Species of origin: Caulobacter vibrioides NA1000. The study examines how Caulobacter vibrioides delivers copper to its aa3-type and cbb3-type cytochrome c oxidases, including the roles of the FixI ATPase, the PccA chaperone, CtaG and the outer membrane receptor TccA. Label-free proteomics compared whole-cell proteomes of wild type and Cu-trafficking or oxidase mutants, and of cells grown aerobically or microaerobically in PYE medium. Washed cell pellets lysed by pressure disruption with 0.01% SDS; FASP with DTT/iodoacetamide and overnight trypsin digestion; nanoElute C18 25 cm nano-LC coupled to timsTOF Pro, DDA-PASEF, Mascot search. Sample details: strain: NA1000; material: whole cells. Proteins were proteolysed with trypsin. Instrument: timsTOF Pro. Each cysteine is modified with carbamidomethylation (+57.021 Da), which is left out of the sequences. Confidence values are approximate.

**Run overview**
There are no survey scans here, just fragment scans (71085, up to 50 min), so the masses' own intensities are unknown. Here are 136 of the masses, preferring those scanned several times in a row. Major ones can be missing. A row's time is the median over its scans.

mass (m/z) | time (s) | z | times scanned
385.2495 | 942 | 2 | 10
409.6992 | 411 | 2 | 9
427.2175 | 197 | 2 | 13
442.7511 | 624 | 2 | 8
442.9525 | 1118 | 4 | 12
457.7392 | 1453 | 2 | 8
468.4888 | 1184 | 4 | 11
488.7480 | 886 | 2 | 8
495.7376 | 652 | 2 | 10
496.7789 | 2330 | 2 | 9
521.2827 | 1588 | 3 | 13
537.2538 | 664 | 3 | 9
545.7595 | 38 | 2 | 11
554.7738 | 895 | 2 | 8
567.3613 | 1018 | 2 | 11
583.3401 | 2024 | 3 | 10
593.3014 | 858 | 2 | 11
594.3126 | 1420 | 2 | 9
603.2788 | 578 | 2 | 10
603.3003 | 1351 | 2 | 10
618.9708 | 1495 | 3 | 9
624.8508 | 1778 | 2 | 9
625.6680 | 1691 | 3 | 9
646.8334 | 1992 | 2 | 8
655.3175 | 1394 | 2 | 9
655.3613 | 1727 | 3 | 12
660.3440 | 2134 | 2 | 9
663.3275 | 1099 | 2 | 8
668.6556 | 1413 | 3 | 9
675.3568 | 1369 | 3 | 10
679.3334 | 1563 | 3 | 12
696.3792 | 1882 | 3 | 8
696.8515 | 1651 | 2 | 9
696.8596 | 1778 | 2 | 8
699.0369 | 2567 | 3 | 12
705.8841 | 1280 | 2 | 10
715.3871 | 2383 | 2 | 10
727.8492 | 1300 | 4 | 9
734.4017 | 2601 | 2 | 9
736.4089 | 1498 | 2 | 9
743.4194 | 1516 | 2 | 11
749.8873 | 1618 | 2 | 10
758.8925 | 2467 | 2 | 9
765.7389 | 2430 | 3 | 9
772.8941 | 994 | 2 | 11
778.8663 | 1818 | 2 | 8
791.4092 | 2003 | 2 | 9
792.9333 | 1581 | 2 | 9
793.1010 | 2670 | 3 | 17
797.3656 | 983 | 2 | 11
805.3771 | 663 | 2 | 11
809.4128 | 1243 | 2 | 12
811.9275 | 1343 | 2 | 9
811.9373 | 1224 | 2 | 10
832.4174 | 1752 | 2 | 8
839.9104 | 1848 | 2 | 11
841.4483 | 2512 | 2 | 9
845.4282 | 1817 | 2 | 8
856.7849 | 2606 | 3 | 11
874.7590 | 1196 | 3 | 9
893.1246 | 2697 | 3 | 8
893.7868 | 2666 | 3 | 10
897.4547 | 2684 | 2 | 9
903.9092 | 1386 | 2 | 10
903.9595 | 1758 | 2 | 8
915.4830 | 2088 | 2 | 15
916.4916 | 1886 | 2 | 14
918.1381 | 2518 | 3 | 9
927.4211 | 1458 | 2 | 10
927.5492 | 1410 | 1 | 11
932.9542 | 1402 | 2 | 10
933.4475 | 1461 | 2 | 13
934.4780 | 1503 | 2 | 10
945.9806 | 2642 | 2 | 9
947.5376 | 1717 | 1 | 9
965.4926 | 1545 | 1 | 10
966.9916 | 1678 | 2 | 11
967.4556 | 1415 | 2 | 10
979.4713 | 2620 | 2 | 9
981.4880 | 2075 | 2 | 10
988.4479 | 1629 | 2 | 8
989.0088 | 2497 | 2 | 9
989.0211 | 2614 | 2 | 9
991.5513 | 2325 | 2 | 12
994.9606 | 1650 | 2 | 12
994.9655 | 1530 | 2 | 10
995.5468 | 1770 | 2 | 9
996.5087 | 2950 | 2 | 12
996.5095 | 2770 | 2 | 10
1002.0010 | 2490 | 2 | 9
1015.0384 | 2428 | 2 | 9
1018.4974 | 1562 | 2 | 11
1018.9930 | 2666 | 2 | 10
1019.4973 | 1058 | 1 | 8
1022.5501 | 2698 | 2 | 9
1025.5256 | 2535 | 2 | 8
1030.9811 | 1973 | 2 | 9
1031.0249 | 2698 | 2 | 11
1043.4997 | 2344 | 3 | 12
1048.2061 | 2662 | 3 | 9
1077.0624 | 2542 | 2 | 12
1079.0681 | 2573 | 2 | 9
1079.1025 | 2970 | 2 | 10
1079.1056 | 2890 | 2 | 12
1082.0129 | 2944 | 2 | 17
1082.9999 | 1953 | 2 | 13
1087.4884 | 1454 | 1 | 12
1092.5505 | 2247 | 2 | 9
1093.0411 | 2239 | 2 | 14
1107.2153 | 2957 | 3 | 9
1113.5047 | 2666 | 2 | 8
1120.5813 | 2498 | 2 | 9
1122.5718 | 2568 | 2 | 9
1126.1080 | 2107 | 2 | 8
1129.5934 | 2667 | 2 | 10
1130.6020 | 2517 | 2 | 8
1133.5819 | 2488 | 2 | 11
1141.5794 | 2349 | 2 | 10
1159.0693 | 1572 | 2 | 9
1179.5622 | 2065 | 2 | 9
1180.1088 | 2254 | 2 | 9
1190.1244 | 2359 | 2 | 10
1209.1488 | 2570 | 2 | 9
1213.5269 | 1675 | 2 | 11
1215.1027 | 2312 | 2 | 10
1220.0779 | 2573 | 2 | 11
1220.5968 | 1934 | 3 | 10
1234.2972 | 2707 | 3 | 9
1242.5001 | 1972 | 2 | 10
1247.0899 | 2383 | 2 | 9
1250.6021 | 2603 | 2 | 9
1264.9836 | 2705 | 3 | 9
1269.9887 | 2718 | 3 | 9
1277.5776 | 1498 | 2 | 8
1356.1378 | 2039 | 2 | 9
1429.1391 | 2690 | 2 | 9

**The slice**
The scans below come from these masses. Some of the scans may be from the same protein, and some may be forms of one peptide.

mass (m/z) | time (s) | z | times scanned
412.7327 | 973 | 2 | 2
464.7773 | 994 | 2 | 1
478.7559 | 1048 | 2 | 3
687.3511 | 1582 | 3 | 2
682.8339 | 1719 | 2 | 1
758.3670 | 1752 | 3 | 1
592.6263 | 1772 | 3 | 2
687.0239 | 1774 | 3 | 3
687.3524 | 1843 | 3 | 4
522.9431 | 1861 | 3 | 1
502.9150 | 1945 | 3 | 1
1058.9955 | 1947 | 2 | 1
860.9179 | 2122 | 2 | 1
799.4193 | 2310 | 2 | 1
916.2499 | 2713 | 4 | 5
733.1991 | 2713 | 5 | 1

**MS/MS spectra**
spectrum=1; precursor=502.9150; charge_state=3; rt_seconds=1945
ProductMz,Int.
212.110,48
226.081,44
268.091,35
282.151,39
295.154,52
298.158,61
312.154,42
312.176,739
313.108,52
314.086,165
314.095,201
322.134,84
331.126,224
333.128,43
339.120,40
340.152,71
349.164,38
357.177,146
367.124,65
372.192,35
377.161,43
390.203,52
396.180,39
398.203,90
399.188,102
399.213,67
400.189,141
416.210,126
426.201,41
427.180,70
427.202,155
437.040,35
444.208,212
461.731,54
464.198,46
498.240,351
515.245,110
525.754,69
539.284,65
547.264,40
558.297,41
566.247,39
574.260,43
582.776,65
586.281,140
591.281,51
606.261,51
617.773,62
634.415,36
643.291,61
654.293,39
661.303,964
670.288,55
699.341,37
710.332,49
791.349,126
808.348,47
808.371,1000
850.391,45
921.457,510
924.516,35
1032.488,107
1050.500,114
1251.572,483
ID: AAISNELFYADHR
Probability correct: 99%
Protein: DUF4198 domain-containing protein (CCNA_03157, A0A0H3CE32)
Interpreted peaks: 295.154 (y2-NH3) | 312.176 (y2) | 331.126 (int. SNE) | 357.177 (int. NEL) | 372.192 (int. ELF-H2O) | 390.203 (int. ELF) | 396.180 (y6-NH3(2+)) | 427.202 (y3) | 444.208 (int. ISNE) | 498.240 (y4) | 525.754 (y8(2+)) | 574.260 (y9-NH3(2+)) | 582.776 (y9(2+)) | 586.281 (b6) | 617.773 (y10-NH3(2+)) | 643.291 (y5-H2O) | 661.303 (y5) | 791.349 (y6-NH3) | 808.371 (y6) | 921.457 (y7) | 1032.488 (y8-H2O) | 1050.500 (y8) | 1251.572 (y10)

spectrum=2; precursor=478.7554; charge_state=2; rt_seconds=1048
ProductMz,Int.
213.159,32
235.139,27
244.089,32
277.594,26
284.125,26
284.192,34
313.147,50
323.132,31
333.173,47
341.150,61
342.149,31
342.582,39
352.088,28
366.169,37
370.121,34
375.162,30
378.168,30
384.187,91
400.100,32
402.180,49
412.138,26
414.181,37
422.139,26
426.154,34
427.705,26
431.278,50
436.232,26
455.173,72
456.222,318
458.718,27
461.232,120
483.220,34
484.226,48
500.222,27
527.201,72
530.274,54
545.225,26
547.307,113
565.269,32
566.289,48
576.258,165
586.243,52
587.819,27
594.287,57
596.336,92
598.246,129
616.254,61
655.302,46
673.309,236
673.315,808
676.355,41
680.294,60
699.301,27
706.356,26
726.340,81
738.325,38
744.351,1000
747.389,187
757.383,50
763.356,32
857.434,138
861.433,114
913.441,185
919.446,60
ID: VIAPDGAADK
Probability correct: 99%
Protein: DUF4198 domain-containing protein (CCNA_03157, A0A0H3CE32)
Interpreted peaks: 213.159 (b2) | 284.125 (int. APD) | 284.192 (b3) | 333.173 (y3) | 461.232 (y5) | 576.258 (y6) | 655.302 (y7-H2O) | 673.315 (y7) | 726.340 (y8-H2O) | 744.351 (y8) | 857.434 (y9)

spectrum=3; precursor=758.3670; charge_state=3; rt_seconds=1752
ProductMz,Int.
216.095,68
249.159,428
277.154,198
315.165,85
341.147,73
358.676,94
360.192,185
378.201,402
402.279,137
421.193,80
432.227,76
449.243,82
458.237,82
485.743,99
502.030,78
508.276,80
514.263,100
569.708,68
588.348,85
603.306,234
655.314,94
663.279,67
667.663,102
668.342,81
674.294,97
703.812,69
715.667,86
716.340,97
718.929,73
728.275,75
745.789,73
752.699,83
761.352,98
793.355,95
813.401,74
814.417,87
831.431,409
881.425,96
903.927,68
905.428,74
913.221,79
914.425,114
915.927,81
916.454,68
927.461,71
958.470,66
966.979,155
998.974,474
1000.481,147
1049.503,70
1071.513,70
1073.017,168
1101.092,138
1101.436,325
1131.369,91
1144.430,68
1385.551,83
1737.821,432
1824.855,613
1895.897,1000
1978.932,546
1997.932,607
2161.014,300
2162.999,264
ID: IYTASNTVM[+15.9949]ASWTENGEVKR
Probability correct: 90%
Protein: DUF4198 domain-containing protein (CCNA_03157, A0A0H3CE32)
Interpreted peaks: 249.159 (a2) | 277.154 (b2) | 315.165 (int. NTV) | 360.192 (b3-H2O) | 378.201 (b3) | 402.279 (y3) | 449.243 (b4) | 458.237 (y8-NH3(2+)) | 588.348 (y5) | 603.306 (y10(2+)) | 703.812 (y12-NH3(2+)) | 752.699 (prec-NH3(3+)) | 814.417 (y7-NH3) | 831.431 (y7) | 903.927 (y16-H2O(2+)) | 966.979 (y18-CH4SO(2+)) | 998.974 (y18(2+)) | 1071.513 (y19-H2O(2+)) | 1737.821 (y15) | 1824.855 (y16) | 1895.897 (y17) | 1978.932 (y18-H2O)

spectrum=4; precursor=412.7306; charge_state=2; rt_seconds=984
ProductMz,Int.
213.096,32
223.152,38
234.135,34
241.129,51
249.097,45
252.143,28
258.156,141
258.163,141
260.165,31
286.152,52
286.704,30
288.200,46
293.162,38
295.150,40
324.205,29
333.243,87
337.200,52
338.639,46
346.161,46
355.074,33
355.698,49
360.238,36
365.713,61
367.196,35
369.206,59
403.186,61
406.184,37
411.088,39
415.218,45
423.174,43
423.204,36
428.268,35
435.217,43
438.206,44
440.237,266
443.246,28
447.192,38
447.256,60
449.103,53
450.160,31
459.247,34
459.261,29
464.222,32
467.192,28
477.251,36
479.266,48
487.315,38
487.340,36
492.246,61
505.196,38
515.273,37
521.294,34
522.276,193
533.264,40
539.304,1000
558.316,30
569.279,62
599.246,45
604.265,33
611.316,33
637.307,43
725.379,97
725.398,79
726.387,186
ID: VWVAGHR
Probability correct: 99%
Protein: GDP-L-fucose synthase (fcl, A0A0H3C5H3)
Interpreted peaks: 258.163 (a2) | 286.152 (b2) | 295.150 (y2-NH3) | 369.206 (y3) | 423.204 (y4-NH3) | 440.237 (y4) | 522.276 (y5-NH3) | 539.304 (y5) | 725.379 (y6)

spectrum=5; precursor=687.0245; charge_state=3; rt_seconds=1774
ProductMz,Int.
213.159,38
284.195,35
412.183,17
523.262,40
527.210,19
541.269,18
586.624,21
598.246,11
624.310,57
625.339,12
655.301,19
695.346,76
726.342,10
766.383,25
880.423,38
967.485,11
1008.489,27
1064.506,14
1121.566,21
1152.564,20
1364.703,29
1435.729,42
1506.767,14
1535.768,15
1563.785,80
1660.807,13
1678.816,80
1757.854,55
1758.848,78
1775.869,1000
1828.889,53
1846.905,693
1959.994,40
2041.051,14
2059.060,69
Relative to scan 2, this peptide measures about 1102.56 Da heavier. Recurring here: scan 2's b2 and b3. Moved by the same mass: that scan's y5 to 1563.785 (y15 here), y6 to 1678.816 (y16 here), y7 to 1775.869 (y17 here), y8 to 1846.905 (y18 here), y9 to 1959.994 (y19 here).
ID: VIAPDGAADKIQNAATGQYR
Probability correct: 99%
Protein: DUF4198 domain-containing protein (CCNA_03157, A0A0H3CE32)
Interpreted peaks: 213.159 (b2) | 284.195 (b3) | 412.183 (int. PDGAA) | 523.262 (y4) | 527.210 (int. PDGAAD) | 624.310 (y5) | 625.339 (y11(2+)) | 695.346 (y6) | 766.383 (y7) | 880.423 (y8) | 1008.489 (y9) | 1121.566 (y10) | 1364.703 (b14) | 1506.767 (y14) | 1563.785 (y15) | 1660.807 (y16-H2O) | 1678.816 (y16) | 1757.854 (y17-H2O) | 1758.848 (y17-NH3) | 1775.869 (y17) | 1828.889 (y18-H2O) | 1846.905 (y18) | 1959.994 (y19) | 2059.060 (prec)

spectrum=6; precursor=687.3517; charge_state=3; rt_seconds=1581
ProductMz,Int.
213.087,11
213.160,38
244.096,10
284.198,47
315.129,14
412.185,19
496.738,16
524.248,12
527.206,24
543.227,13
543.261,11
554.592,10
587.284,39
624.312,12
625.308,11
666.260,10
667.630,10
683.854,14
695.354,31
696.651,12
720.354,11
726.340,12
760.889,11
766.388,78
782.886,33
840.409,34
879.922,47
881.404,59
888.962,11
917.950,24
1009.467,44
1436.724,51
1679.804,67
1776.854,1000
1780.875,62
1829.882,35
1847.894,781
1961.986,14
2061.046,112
Relative to scan 5, the neutral mass is about 0.98 Da heavier. Recurring here: that scan's b2, b3, y5, y6 and y7. Moved by the same mass: scan 5's y8 to 881.404, y9 to 1009.467, y16 to 1679.804, y17 to 1776.854, y18 to 1847.894.
ID: VIAPDGAADKIQN[+0.9840]AATGQYR
Probability correct: 85%
Other contenders: anything else [15%]
Protein: DUF4198 domain-containing protein (CCNA_03157, A0A0H3CE32)
Interpreted peaks: 213.087 (int. PD) | 213.160 (b2) | 284.198 (b3) | 315.129 (int. QN[+0.9840]A) | 412.185 (int. PDGAA) | 624.312 (y5) | 695.354 (y6) | 760.889 (b16-NH3(2+)) | 766.388 (y7) | 782.886 (y15(2+)) | 840.409 (y16(2+)) | 879.922 (y17-H2O(2+)) | 881.404 (y8) | 1009.467 (y9) | 1436.724 (b15) | 1679.804 (y16) | 1776.854 (y17) | 1829.882 (y18-H2O) | 1847.894 (y18)

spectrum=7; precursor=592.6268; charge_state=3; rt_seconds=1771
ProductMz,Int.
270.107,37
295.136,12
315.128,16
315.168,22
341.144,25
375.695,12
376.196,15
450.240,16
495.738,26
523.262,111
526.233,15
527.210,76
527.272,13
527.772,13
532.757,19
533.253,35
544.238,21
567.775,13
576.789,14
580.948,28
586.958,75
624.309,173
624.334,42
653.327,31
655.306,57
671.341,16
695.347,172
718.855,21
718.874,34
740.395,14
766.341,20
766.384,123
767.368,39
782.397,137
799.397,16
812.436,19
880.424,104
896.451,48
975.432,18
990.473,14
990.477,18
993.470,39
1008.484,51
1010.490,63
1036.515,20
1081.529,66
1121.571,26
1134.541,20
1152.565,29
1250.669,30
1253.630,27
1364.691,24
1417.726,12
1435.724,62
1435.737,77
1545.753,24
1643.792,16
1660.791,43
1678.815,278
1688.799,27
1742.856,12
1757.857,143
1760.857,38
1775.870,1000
Against scan 5, the neutral mass is about 283.19 Da lighter. Recurring here: that scan's y4, y5, y6, y7, y8, y9, y10 and y16. Moved by the same mass: that scan's b14 to 1081.529 (b11 here).
ID: PDGAADKIQNAATGQYR
Probability correct: 99%
Protein: DUF4198 domain-containing protein (CCNA_03157, A0A0H3CE32)
Interpreted peaks: 270.107 (b3) | 315.128 (int. DGAA) | 315.168 (int. ADK) | 341.144 (b4) | 375.695 (b8-H2O(2+)) | 495.738 (y9-H2O(2+)) | 523.262 (y4) | 527.210 (b6) | 532.757 (b11-NH3(2+)) | 567.775 (b12-H2O(2+)) | 576.789 (b12(2+)) | 624.309 (y5) | 655.306 (b7) | 695.347 (y6) | 766.384 (y7) | 782.397 (y15(2+)) | 880.424 (y8) | 896.451 (b9) | 990.477 (y9-H2O) | 993.470 (b10-NH3) | 1008.484 (y9) | 1010.490 (b10) | 1081.529 (b11) | 1121.571 (y10) | 1152.565 (b12) | 1364.691 (y12) | 1417.726 (y13-H2O) | 1435.724 (y13) | 1660.791 (y16-H2O) | 1678.815 (y16) | 1775.870 (prec)

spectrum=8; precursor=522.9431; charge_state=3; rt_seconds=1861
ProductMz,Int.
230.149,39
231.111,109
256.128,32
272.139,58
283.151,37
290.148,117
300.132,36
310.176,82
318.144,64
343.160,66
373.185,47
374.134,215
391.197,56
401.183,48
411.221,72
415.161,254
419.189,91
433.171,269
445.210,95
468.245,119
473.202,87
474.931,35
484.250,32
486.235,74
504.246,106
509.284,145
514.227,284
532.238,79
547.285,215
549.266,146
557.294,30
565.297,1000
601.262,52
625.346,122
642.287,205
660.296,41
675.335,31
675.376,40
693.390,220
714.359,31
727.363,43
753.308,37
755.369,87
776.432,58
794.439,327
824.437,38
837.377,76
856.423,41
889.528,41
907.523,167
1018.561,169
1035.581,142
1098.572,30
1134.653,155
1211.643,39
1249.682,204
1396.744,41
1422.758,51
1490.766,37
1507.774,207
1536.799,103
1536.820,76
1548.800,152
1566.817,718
ID: ST[-18.0106]FDVQLTKPGTYK
Probability correct: 50%
Other contenders: S[-18.0106]TFDVQLTKPGTYK [40%]
Same sequence; the site is what is uncertain.
Protein: DUF4198 domain-containing protein (CCNA_03157, A0A0H3CE32)
Interpreted peaks, assuming the first: 230.149 (int. TK) | 231.111 (int. T[-18.0106]F) | 256.128 (int. PGT) | 283.151 (y5(2+)) | 290.148 (a3) | 300.132 (b3-H2O) | 310.176 (y2) | 318.144 (b3) | 343.160 (int. DVQ) | 411.221 (y3) | 415.161 (b4-H2O) | 419.189 (int. PGTY) | 433.171 (b4) | 445.210 (int. T[-18.0106]FDV) | 468.245 (y4) | 504.246 (a5) | 509.284 (y9-H2O(2+)) | 514.227 (b5-H2O) | 532.238 (b5) | 547.285 (y5-H2O) | 565.297 (y5) | 625.346 (y11(2+)) | 642.287 (b6-H2O) | 660.296 (b6) | 675.376 (y6-H2O) | 693.390 (y6) | 755.369 (b7-H2O) | 776.432 (y7-H2O) | 794.439 (y7) | 856.423 (b8-H2O) | 907.523 (y8) | 1018.561 (y9-NH3) | 1035.581 (y9) | 1134.653 (y10) | 1249.682 (y11) | 1396.744 (y12) | 1566.817 (prec)

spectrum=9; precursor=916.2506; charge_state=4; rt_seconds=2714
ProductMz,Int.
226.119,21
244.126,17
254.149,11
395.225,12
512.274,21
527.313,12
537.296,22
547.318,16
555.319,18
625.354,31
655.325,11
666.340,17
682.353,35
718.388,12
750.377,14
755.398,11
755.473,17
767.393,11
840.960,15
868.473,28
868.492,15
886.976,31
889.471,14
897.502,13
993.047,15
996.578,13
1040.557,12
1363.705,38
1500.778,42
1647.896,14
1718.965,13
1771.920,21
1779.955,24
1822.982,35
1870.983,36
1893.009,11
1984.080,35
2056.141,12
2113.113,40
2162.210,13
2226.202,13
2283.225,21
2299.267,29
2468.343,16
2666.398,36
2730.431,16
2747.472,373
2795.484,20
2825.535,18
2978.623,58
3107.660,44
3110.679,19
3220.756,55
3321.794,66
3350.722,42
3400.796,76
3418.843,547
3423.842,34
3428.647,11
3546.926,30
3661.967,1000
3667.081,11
ID: DKPTLEALKPTGQGLELVAVTHPTDVIATEAATFK
Probability correct: 99%
Protein: DUF4198 domain-containing protein (CCNA_03157, A0A0H3CE32)
Interpreted peaks: 226.119 (b2-H2O) | 244.126 (b2) | 395.225 (y3) | 512.274 (int. PTLEA) | 537.296 (y5) | 547.318 (b10(2+)) | 555.319 (b5) | 625.354 (int. PTLEAL) | 666.340 (y6) | 682.353 (y13(2+)) | 750.377 (y7-NH3) | 755.398 (b7) | 767.393 (y7) | 868.473 (b8) | 889.471 (y26(3+)) | 996.578 (b9) | 1363.705 (y13) | 1500.778 (y14) | 1771.920 (y17) | 1870.983 (y18) | 1984.080 (y19) | 2113.113 (y20) | 2162.210 (b21) | 2226.202 (y21) | 2283.225 (y22) | 2299.267 (b22) | 2468.343 (y24) | 2666.398 (y26) | 2978.623 (y29) | 3107.660 (y30) | 3220.756 (y31) | 3321.794 (y32) | 3350.722 (b33-H2O) | 3400.796 (y33-H2O) | 3418.843 (y33) | 3546.926 (y34) | 3661.967 (prec)

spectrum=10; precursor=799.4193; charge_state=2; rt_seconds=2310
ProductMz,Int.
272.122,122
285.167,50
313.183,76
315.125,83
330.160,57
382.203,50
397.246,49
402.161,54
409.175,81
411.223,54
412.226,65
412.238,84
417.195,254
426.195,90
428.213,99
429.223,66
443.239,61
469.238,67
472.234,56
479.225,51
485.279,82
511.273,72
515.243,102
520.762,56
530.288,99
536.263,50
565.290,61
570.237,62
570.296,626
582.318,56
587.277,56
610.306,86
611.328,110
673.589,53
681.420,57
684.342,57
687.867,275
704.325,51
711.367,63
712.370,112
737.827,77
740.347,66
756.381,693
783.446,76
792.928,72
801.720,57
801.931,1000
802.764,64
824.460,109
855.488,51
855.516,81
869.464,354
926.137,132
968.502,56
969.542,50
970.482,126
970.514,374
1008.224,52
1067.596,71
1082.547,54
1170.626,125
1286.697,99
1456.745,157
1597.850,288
ID: LAGADSITIWGTGT[-18.0106]PR
Probability correct: 70%
Other contenders: LAGADSITIWGT[-18.0106]GTPR [15%]; anything else [15%]
Same sequence; the site is what is uncertain.
Protein: GDP-L-fucose synthase (fcl, A0A0H3C5H3)
Interpreted peaks, assuming the first: 313.183 (b4) | 412.226 (y4) | 417.195 (int. DSIT) | 428.213 (b5) | 515.243 (b6) | 570.296 (y6) | 711.367 (b8-H2O) | 756.381 (y7) | 824.460 (b9-H2O) | 869.464 (y8) | 970.514 (y9) | 1170.626 (y11)

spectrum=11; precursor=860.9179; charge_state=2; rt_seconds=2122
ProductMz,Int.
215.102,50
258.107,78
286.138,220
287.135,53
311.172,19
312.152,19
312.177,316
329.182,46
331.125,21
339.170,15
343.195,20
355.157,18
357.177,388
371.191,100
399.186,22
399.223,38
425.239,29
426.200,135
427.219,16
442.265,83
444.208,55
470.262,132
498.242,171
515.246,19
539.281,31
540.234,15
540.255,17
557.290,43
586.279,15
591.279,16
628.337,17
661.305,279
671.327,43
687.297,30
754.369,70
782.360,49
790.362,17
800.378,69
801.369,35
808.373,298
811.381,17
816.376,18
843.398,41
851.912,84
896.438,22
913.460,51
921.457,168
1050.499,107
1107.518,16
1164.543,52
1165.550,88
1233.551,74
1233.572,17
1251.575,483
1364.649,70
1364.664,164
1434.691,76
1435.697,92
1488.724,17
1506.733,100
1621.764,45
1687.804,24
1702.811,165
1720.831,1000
Against scan 1, the neutral mass is about 214.10 Da heavier. Shared peaks include that scan's y2, y4, y5, y6, y7, y8 and y10. Shifted by that mass: scan 1's b6 to 800.378 (b8 here).
ID: VDAAISNELFYADHR
Probability correct: 99%
Protein: DUF4198 domain-containing protein (CCNA_03157, A0A0H3CE32)
Interpreted peaks: 215.102 (b2) | 258.107 (int. DAA) | 286.138 (b3) | 312.177 (y2) | 329.182 (a4) | 331.125 (int. SNE) | 339.170 (b4-H2O) | 343.195 (int. AAIS) | 357.177 (b4) | 371.191 (int. DAAI) | 442.265 (a5) | 444.208 (int. ISNE) | 470.262 (b5) | 498.242 (y4) | 539.281 (b6-H2O) | 557.290 (b6) | 661.305 (y5) | 782.360 (b8-H2O) | 790.362 (y6-H2O) | 800.378 (b8) | 808.373 (y6) | 811.381 (y14(2+)) | 851.912 (prec-H2O(2+)) | 896.438 (b9-NH3) | 913.460 (b9) | 921.457 (y7) | 1050.499 (y8) | 1164.543 (y9) | 1233.572 (y10-H2O) | 1251.575 (y10) | 1364.664 (y11) | 1435.697 (y12) | 1488.724 (y13-H2O) | 1506.733 (y13) | 1621.764 (y14) | 1720.831 (prec)

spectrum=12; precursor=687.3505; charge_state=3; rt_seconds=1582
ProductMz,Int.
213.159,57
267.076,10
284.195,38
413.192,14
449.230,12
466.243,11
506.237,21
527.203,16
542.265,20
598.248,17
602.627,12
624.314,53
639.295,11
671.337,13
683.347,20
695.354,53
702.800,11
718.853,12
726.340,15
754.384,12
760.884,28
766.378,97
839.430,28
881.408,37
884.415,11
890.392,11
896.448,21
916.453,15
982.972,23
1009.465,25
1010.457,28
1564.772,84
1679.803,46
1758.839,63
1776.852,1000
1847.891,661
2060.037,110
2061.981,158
The same precursor as scan 6 and at about the same time. The peaks in common include scan 6's y5, y6, y7, y8, y9, y16, y17 and y18.
ID: VIAPDGAADKIQN[+0.9840]AATGQYR
Probability correct: 98%
Protein: DUF4198 domain-containing protein (CCNA_03157, A0A0H3CE32)
Interpreted peaks: 213.159 (b2) | 284.195 (b3) | 466.243 (y3) | 506.237 (y4-NH3) | 624.314 (y5) | 683.347 (b14(2+)) | 695.354 (y6) | 718.853 (y13(2+)) | 754.384 (y14(2+)) | 760.884 (b16-NH3(2+)) | 766.378 (y7) | 881.408 (y8) | 1009.465 (y9) | 1564.772 (y15) | 1679.803 (y16) | 1758.839 (y17-H2O) | 1776.852 (y17) | 1847.891 (y18) | 2060.037 (prec)

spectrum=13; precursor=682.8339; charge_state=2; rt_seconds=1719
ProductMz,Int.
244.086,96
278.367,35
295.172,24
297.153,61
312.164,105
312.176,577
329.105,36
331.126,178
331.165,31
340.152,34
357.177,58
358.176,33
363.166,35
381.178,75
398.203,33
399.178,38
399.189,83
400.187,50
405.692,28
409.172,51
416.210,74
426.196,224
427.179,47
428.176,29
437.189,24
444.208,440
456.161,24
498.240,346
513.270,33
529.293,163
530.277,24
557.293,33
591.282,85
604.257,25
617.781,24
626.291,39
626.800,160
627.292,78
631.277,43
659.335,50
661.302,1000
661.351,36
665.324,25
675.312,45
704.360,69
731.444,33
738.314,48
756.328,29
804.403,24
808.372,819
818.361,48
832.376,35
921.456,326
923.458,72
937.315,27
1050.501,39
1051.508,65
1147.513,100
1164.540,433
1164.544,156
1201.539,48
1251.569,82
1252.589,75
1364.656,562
Against scan 1, this peptide measures about 142.07 Da lighter. The peaks in common include that scan's y2, y4, y5, y6, y7, y8 and y10. Moved by the same mass: scan 1's b6 to 444.208 (b4 here).
ID: ISNELFYADHR
Probability correct: 99%
Protein: DUF4198 domain-containing protein (CCNA_03157, A0A0H3CE32)
Interpreted peaks: 297.153 (b3-H2O) | 312.176 (y2) | 331.126 (int. SNE) | 357.177 (int. NEL) | 416.210 (a4) | 426.196 (b4-H2O) | 427.179 (b4-NH3) | 444.208 (b4) | 498.240 (y4) | 529.293 (a5) | 557.293 (b5) | 617.781 (y10-NH3(2+)) | 626.291 (y10(2+)) | 661.302 (y5) | 704.360 (b6) | 808.372 (y6) | 921.456 (y7) | 1050.501 (y8) | 1147.513 (y9-NH3) | 1164.544 (y9) | 1251.569 (y10) | 1364.656 (prec)

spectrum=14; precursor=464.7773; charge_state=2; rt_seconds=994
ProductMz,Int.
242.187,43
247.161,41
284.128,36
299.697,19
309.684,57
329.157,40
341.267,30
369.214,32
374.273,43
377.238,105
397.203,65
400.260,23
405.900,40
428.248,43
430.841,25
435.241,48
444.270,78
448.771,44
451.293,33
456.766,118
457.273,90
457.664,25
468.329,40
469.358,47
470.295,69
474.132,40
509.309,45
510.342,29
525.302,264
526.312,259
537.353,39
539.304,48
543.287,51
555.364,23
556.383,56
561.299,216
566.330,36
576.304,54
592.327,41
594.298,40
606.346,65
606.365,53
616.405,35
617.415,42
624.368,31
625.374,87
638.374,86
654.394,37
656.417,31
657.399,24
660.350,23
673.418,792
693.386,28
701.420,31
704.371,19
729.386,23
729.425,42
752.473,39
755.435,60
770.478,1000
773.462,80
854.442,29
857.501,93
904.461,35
ID: ASPGEIKVK
Probability correct: 99%
Protein: DUF4198 domain-containing protein (CCNA_03157, A0A0H3CE32)
Interpreted peaks: 299.697 (y5-H2O(2+)) | 374.273 (y3) | 397.203 (int. PGEI) | 428.248 (int. GEIK) | 470.295 (int. EIKV) | 525.302 (int. PGEIK) | 624.368 (int. PGEIKV) | 673.418 (y6) | 857.501 (y8)

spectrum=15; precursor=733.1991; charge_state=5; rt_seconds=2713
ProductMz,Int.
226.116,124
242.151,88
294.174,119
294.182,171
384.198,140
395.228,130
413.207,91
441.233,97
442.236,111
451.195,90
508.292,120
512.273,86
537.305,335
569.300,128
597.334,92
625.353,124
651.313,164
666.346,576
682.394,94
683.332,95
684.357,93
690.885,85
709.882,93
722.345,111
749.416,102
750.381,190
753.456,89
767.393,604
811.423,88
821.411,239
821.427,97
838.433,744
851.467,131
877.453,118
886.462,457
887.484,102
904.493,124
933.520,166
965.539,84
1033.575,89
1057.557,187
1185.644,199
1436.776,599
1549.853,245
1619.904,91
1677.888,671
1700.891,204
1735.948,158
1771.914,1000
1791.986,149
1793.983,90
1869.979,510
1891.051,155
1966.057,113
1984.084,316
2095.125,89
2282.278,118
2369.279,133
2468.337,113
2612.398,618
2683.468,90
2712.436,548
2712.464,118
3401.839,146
Same neutral mass as scan 9, in a different charge state and at about the same time. The peaks in common include scan 9's y3, y5, y6, y7, y17, y19 and y24.
ID: DKPTLEALKPTGQGLELVAVTHPTDVIATEAATFK
Probability correct: 99%
Protein: DUF4198 domain-containing protein (CCNA_03157, A0A0H3CE32)
Interpreted peaks: 226.116 (b2-H2O) | 294.182 (y2) | 384.198 (y7(2+)) | 395.228 (y3) | 413.207 (int. PTDV) | 441.233 (int. PTLE) | 442.236 (b4) | 451.195 (int. HPTD) | 512.273 (int. PTLEA) | 537.305 (y5) | 625.353 (int. PTLEAL) | 666.346 (y6) | 684.357 (b6) | 709.882 (b14-H2O(2+)) | 767.393 (y7) | 821.411 (y8-NH3) | 838.433 (y8) | 877.453 (y17-H2O(2+)) | 886.462 (y17(2+)) | 887.484 (b17-H2O(2+)) | 904.493 (b26(3+)) | 1436.776 (b14) | 1549.853 (b15) | 1700.891 (y16) | 1771.914 (y17) | 1791.986 (b17) | 1891.051 (b18) | 1966.057 (y19-H2O) | 1984.084 (y19) | 2095.125 (y20-H2O) | 2468.337 (y24) | 2612.398 (b25) | 3401.839 (y33-NH3)

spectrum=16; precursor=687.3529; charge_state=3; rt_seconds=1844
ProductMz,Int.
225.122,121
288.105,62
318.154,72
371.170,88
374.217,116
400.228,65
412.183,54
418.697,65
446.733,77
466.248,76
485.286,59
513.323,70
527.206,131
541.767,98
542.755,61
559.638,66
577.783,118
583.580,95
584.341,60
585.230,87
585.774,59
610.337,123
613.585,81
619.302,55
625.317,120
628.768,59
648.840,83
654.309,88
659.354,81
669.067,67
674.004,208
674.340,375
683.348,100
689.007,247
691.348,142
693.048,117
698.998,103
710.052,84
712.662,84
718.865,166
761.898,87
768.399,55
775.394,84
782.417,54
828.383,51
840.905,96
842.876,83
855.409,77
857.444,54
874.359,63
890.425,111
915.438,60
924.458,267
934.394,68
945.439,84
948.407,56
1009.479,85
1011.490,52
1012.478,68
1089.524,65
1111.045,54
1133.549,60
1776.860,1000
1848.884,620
ID: VIAPDGAADKIQN[+0.9840]AATGQYR
Probability correct: 25%
Other contenders: VIAPDGAADKIQ[+0.9840]NAATGQYR [20%]; anything else [55%]
Same sequence; the site is what is uncertain.
Protein: DUF4198 domain-containing protein (CCNA_03157, A0A0H3CE32), if the peptide is right
Interpreted peaks, assuming the first: 412.183 (int. PDGAA) | 466.248 (y3) | 674.340 (b14-H2O(2+)) | 683.348 (b14(2+)) | 718.865 (b15(2+)) | 915.438 (y18-H2O(2+)) | 924.458 (y18(2+)) | 1009.479 (y9) | 1776.860 (y17)

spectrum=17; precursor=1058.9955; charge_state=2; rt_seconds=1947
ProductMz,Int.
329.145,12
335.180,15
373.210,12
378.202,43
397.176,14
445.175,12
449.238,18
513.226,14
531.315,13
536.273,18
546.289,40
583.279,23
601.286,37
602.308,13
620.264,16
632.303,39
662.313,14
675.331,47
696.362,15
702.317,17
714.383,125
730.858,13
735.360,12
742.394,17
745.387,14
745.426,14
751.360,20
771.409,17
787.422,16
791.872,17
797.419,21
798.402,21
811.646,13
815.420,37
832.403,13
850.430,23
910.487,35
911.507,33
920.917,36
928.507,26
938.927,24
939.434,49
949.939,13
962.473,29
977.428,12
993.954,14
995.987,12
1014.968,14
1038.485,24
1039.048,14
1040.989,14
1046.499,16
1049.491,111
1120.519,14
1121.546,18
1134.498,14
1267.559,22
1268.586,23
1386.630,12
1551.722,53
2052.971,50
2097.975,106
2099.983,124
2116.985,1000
Against scan 3, the neutral mass is about 156.10 Da lighter. Shared peaks include scan 3's b3 and b4. Moved by the same mass, divided by the ion's charge: that scan's y7 to 675.331 (y6 here), y18(2+) to 920.917 (y17(2+) here).
ID: IYTASNTVM[+15.9949]ASWTENGEVK
Probability correct: 99%
Protein: DUF4198 domain-containing protein (CCNA_03157, A0A0H3CE32)
Interpreted peaks: 378.202 (b3) | 449.238 (b4) | 536.273 (b5) | 546.289 (y5) | 632.303 (b6-H2O) | 675.331 (y6) | 751.360 (b7) | 850.430 (b8) | 920.917 (y17(2+)) | 1049.491 (y9) | 1120.519 (y10) | 1267.559 (y11) | 2116.985 (prec)

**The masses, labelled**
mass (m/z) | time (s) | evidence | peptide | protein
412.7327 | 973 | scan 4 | VWVAGHR | fcl
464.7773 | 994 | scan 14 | ASPGEIKVK | DUF4198 domain-containing protein (A0A0H3CE32)
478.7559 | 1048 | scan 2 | VIAPDGAADK | DUF4198 domain-containing protein (A0A0H3CE32)
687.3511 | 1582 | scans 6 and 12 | VIAPDGAADKIQN[+0.9840]AATGQYR | DUF4198 domain-containing protein (A0A0H3CE32)
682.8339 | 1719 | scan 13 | ISNELFYADHR | DUF4198 domain-containing protein (A0A0H3CE32)
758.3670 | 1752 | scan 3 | IYTASNTVM[+15.9949]ASWTENGEVKR | DUF4198 domain-containing protein (A0A0H3CE32)
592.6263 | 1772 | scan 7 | PDGAADKIQNAATGQYR | DUF4198 domain-containing protein (A0A0H3CE32)
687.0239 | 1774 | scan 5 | VIAPDGAADKIQNAATGQYR | DUF4198 domain-containing protein (A0A0H3CE32)
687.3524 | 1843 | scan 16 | VIAPDGAADKIQN[+0.9840]AATGQYR (only a guess) | DUF4198 domain-containing protein (A0A0H3CE32), if the peptide is right
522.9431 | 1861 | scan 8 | ST[-18.0106]FDVQLTKPGTYK (site uncertain) | DUF4198 domain-containing protein (A0A0H3CE32)
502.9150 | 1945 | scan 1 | AAISNELFYADHR | DUF4198 domain-containing protein (A0A0H3CE32)
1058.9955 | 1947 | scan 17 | IYTASNTVM[+15.9949]ASWTENGEVK | DUF4198 domain-containing protein (A0A0H3CE32)
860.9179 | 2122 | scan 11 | VDAAISNELFYADHR | DUF4198 domain-containing protein (A0A0H3CE32)
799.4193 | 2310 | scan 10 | LAGADSITIWGTGT[-18.0106]PR (site uncertain) | fcl
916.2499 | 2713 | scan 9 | DKPTLEALKPTGQGLELVAVTHPTDVIATEAATFK | DUF4198 domain-containing protein (A0A0H3CE32)
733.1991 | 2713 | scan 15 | DKPTLEALKPTGQGLELVAVTHPTDVIATEAATFK | DUF4198 domain-containing protein (A0A0H3CE32)

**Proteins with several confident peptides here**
- Scans 1, 2, 3, 5, 6, 7, 8, 9, 11, 12, 13, 14, 15 and 17: 11 peptides of DUF4198 domain-containing protein (CCNA_03157, A0A0H3CE32). These scans cover residues 50-64, 73-126, 161-195 and 219-227 of its 294 residues. Scan 16 may belong here too.
- Scans 4 and 10: 2 peptides of GDP-L-fucose synthase (fcl, A0A0H3C5H3). These scans cover residues 22-28 and 208-223 of its 322 residues.